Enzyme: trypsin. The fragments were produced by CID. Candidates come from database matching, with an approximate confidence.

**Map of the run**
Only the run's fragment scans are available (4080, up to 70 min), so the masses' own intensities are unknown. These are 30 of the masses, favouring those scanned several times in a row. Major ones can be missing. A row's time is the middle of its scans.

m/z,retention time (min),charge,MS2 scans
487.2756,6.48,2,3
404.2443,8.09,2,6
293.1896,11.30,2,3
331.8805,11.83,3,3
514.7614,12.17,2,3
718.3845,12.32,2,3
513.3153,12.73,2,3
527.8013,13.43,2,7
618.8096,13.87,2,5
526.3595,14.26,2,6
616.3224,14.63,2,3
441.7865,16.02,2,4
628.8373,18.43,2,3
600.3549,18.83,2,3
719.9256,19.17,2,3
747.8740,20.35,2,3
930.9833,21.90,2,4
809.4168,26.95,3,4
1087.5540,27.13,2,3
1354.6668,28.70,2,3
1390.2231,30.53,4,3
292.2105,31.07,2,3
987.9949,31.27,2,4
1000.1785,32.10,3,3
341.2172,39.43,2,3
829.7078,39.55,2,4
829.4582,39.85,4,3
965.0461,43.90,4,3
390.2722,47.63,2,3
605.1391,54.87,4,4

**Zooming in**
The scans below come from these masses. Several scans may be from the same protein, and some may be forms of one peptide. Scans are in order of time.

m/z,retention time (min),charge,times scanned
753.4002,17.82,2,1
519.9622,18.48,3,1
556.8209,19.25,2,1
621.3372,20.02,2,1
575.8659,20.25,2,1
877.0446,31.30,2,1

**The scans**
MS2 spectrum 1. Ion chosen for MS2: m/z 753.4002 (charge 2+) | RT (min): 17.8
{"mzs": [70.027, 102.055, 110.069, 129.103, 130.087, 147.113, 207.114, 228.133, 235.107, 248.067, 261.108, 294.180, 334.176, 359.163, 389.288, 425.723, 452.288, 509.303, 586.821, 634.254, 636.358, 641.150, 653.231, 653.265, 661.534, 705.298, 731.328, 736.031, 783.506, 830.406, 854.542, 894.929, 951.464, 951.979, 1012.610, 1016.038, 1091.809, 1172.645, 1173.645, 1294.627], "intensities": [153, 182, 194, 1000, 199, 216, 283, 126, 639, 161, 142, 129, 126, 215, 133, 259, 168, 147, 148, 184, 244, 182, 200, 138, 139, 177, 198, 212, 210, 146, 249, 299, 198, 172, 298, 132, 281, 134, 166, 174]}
Fragment matches: y1-H2O = 129.103; y1-NH3 = 130.087; y1 = 147.113; a2 = 207.114; b2 = 235.107; b3 = 334.176; internal PGGALL = 509.303; y12^2+ = 586.821; y13^2+ = 636.358; b7-H2O = 705.298; y8 = 783.506; y9 = 854.542; y11 = 1012.610; y12 = 1172.645; y12 isotope = 1173.645
Top hit: SFVC[+57.0215]SAAPGGALLKK [0.90]

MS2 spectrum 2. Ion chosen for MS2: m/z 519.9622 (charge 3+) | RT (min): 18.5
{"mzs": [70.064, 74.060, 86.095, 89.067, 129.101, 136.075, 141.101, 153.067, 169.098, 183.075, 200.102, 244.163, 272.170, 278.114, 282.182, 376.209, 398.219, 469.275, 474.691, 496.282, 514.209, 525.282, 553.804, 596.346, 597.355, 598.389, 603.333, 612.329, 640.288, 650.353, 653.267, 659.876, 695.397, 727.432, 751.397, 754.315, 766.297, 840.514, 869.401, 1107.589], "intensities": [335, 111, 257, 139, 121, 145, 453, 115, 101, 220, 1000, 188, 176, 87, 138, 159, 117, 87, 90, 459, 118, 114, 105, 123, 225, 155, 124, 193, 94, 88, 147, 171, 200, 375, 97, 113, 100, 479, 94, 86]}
Fragment matches: P immonium = 70.064; L/I immonium = 86.095; Y immonium = 136.075; y2 = 272.170; y10^2+ = 525.282; b6 = 596.346; y5 = 650.353
Top hit: GPQLLSAAVAYSKPR [0.65]

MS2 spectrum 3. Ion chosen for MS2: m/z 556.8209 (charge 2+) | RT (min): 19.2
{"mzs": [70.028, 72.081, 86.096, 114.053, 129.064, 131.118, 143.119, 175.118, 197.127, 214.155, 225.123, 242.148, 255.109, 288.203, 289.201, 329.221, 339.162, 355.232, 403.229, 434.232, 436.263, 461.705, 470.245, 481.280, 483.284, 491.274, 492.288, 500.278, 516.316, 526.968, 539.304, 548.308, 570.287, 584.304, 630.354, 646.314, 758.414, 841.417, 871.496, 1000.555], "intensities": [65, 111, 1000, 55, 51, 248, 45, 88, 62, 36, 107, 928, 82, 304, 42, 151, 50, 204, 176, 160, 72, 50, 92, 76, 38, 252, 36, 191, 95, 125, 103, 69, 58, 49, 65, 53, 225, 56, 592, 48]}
Fragment matches: L/I immonium = 86.096; y1 = 175.118; a2 = 214.155; b2-NH3 = 225.123; b2 = 242.148; y2 = 288.203; b3 = 355.232; y3 = 403.229; b4 = 483.284; y8-H2O^2+ = 491.274; y8^2+ = 500.278; y4 = 516.316; prec-NH3^2+ = 548.308; y5 = 630.354; y6 = 758.414; y7 = 871.496
Top hit: IQIQNIDIR [0.99]

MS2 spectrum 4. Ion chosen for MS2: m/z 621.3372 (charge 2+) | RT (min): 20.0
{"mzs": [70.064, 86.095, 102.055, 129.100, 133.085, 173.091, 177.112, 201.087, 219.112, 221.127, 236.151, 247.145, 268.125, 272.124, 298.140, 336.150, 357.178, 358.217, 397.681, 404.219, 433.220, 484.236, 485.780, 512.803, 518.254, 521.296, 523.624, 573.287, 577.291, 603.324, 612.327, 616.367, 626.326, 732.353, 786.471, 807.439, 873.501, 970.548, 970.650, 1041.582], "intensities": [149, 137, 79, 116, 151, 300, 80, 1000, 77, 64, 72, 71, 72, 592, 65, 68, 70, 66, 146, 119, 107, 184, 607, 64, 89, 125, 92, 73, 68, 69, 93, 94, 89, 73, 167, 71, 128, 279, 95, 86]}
Fragment matches: P immonium = 70.064; L/I immonium = 86.095; E immonium = 102.055; a2 = 173.091; b2 = 201.087; b3 = 272.124; internal EAP = 298.140; internal LEN = 357.178; y6^2+ = 358.217; y9^2+ = 485.780; y10^2+ = 521.296; prec-H2O^2+ = 612.327; y5 = 616.367; b7 = 626.326; y7 = 786.471; y8 = 873.501; y9 = 970.548; y10 = 1041.582
Top hit: AEAPSAVLENLK [0.99]

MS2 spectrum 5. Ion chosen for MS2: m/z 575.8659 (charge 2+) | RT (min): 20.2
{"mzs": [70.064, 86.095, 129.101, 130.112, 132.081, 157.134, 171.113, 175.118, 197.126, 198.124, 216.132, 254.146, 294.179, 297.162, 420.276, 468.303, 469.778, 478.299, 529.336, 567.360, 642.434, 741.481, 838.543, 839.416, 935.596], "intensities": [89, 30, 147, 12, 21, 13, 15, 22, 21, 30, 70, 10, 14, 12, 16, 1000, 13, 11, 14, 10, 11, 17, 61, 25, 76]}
Fragment matches: P immonium = 70.064; L/I immonium = 86.095; internal AV = 171.113; y1 = 175.118; internal PV = 197.126; b2-H2O = 198.124; b2 = 216.132; internal PPV = 294.179; y9^2+ = 468.303; internal PPVLA = 478.299; y5 = 529.336; y8 = 838.543; y9 = 935.596
Top hit: SKPPVLAAVLR [0.99]

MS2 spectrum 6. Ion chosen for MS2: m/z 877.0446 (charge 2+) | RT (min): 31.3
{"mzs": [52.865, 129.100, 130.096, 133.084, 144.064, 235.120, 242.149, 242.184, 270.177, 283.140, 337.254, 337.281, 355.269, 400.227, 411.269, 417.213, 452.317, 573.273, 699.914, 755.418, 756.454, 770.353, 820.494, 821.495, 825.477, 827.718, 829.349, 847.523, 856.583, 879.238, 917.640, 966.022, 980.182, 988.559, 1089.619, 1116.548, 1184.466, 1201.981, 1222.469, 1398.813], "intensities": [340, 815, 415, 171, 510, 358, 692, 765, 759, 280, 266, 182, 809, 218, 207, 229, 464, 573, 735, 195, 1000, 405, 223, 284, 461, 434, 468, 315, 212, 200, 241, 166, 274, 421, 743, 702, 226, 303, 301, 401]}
Fragment matches: y1-H2O = 129.100; b2 = 242.184; b3-H2O = 337.254; b3 = 355.269; b4 = 452.317; y12^2+ = 699.914; y13^2+ = 756.454; y14^2+ = 820.494; y8 = 988.559; y9 = 1089.619; y12 = 1398.813
Top hit: IKLPVITIPEELFLK [0.90]

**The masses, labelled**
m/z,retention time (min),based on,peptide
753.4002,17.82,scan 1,SFVC[+57.0215]SAAPGGALLKK
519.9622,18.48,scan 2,GPQLLSAAVAYSKPR (uncertain)
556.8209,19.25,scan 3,IQIQNIDIR
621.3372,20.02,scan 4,AEAPSAVLENLK
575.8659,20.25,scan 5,SKPPVLAAVLR
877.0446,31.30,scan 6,IKLPVITIPEELFLK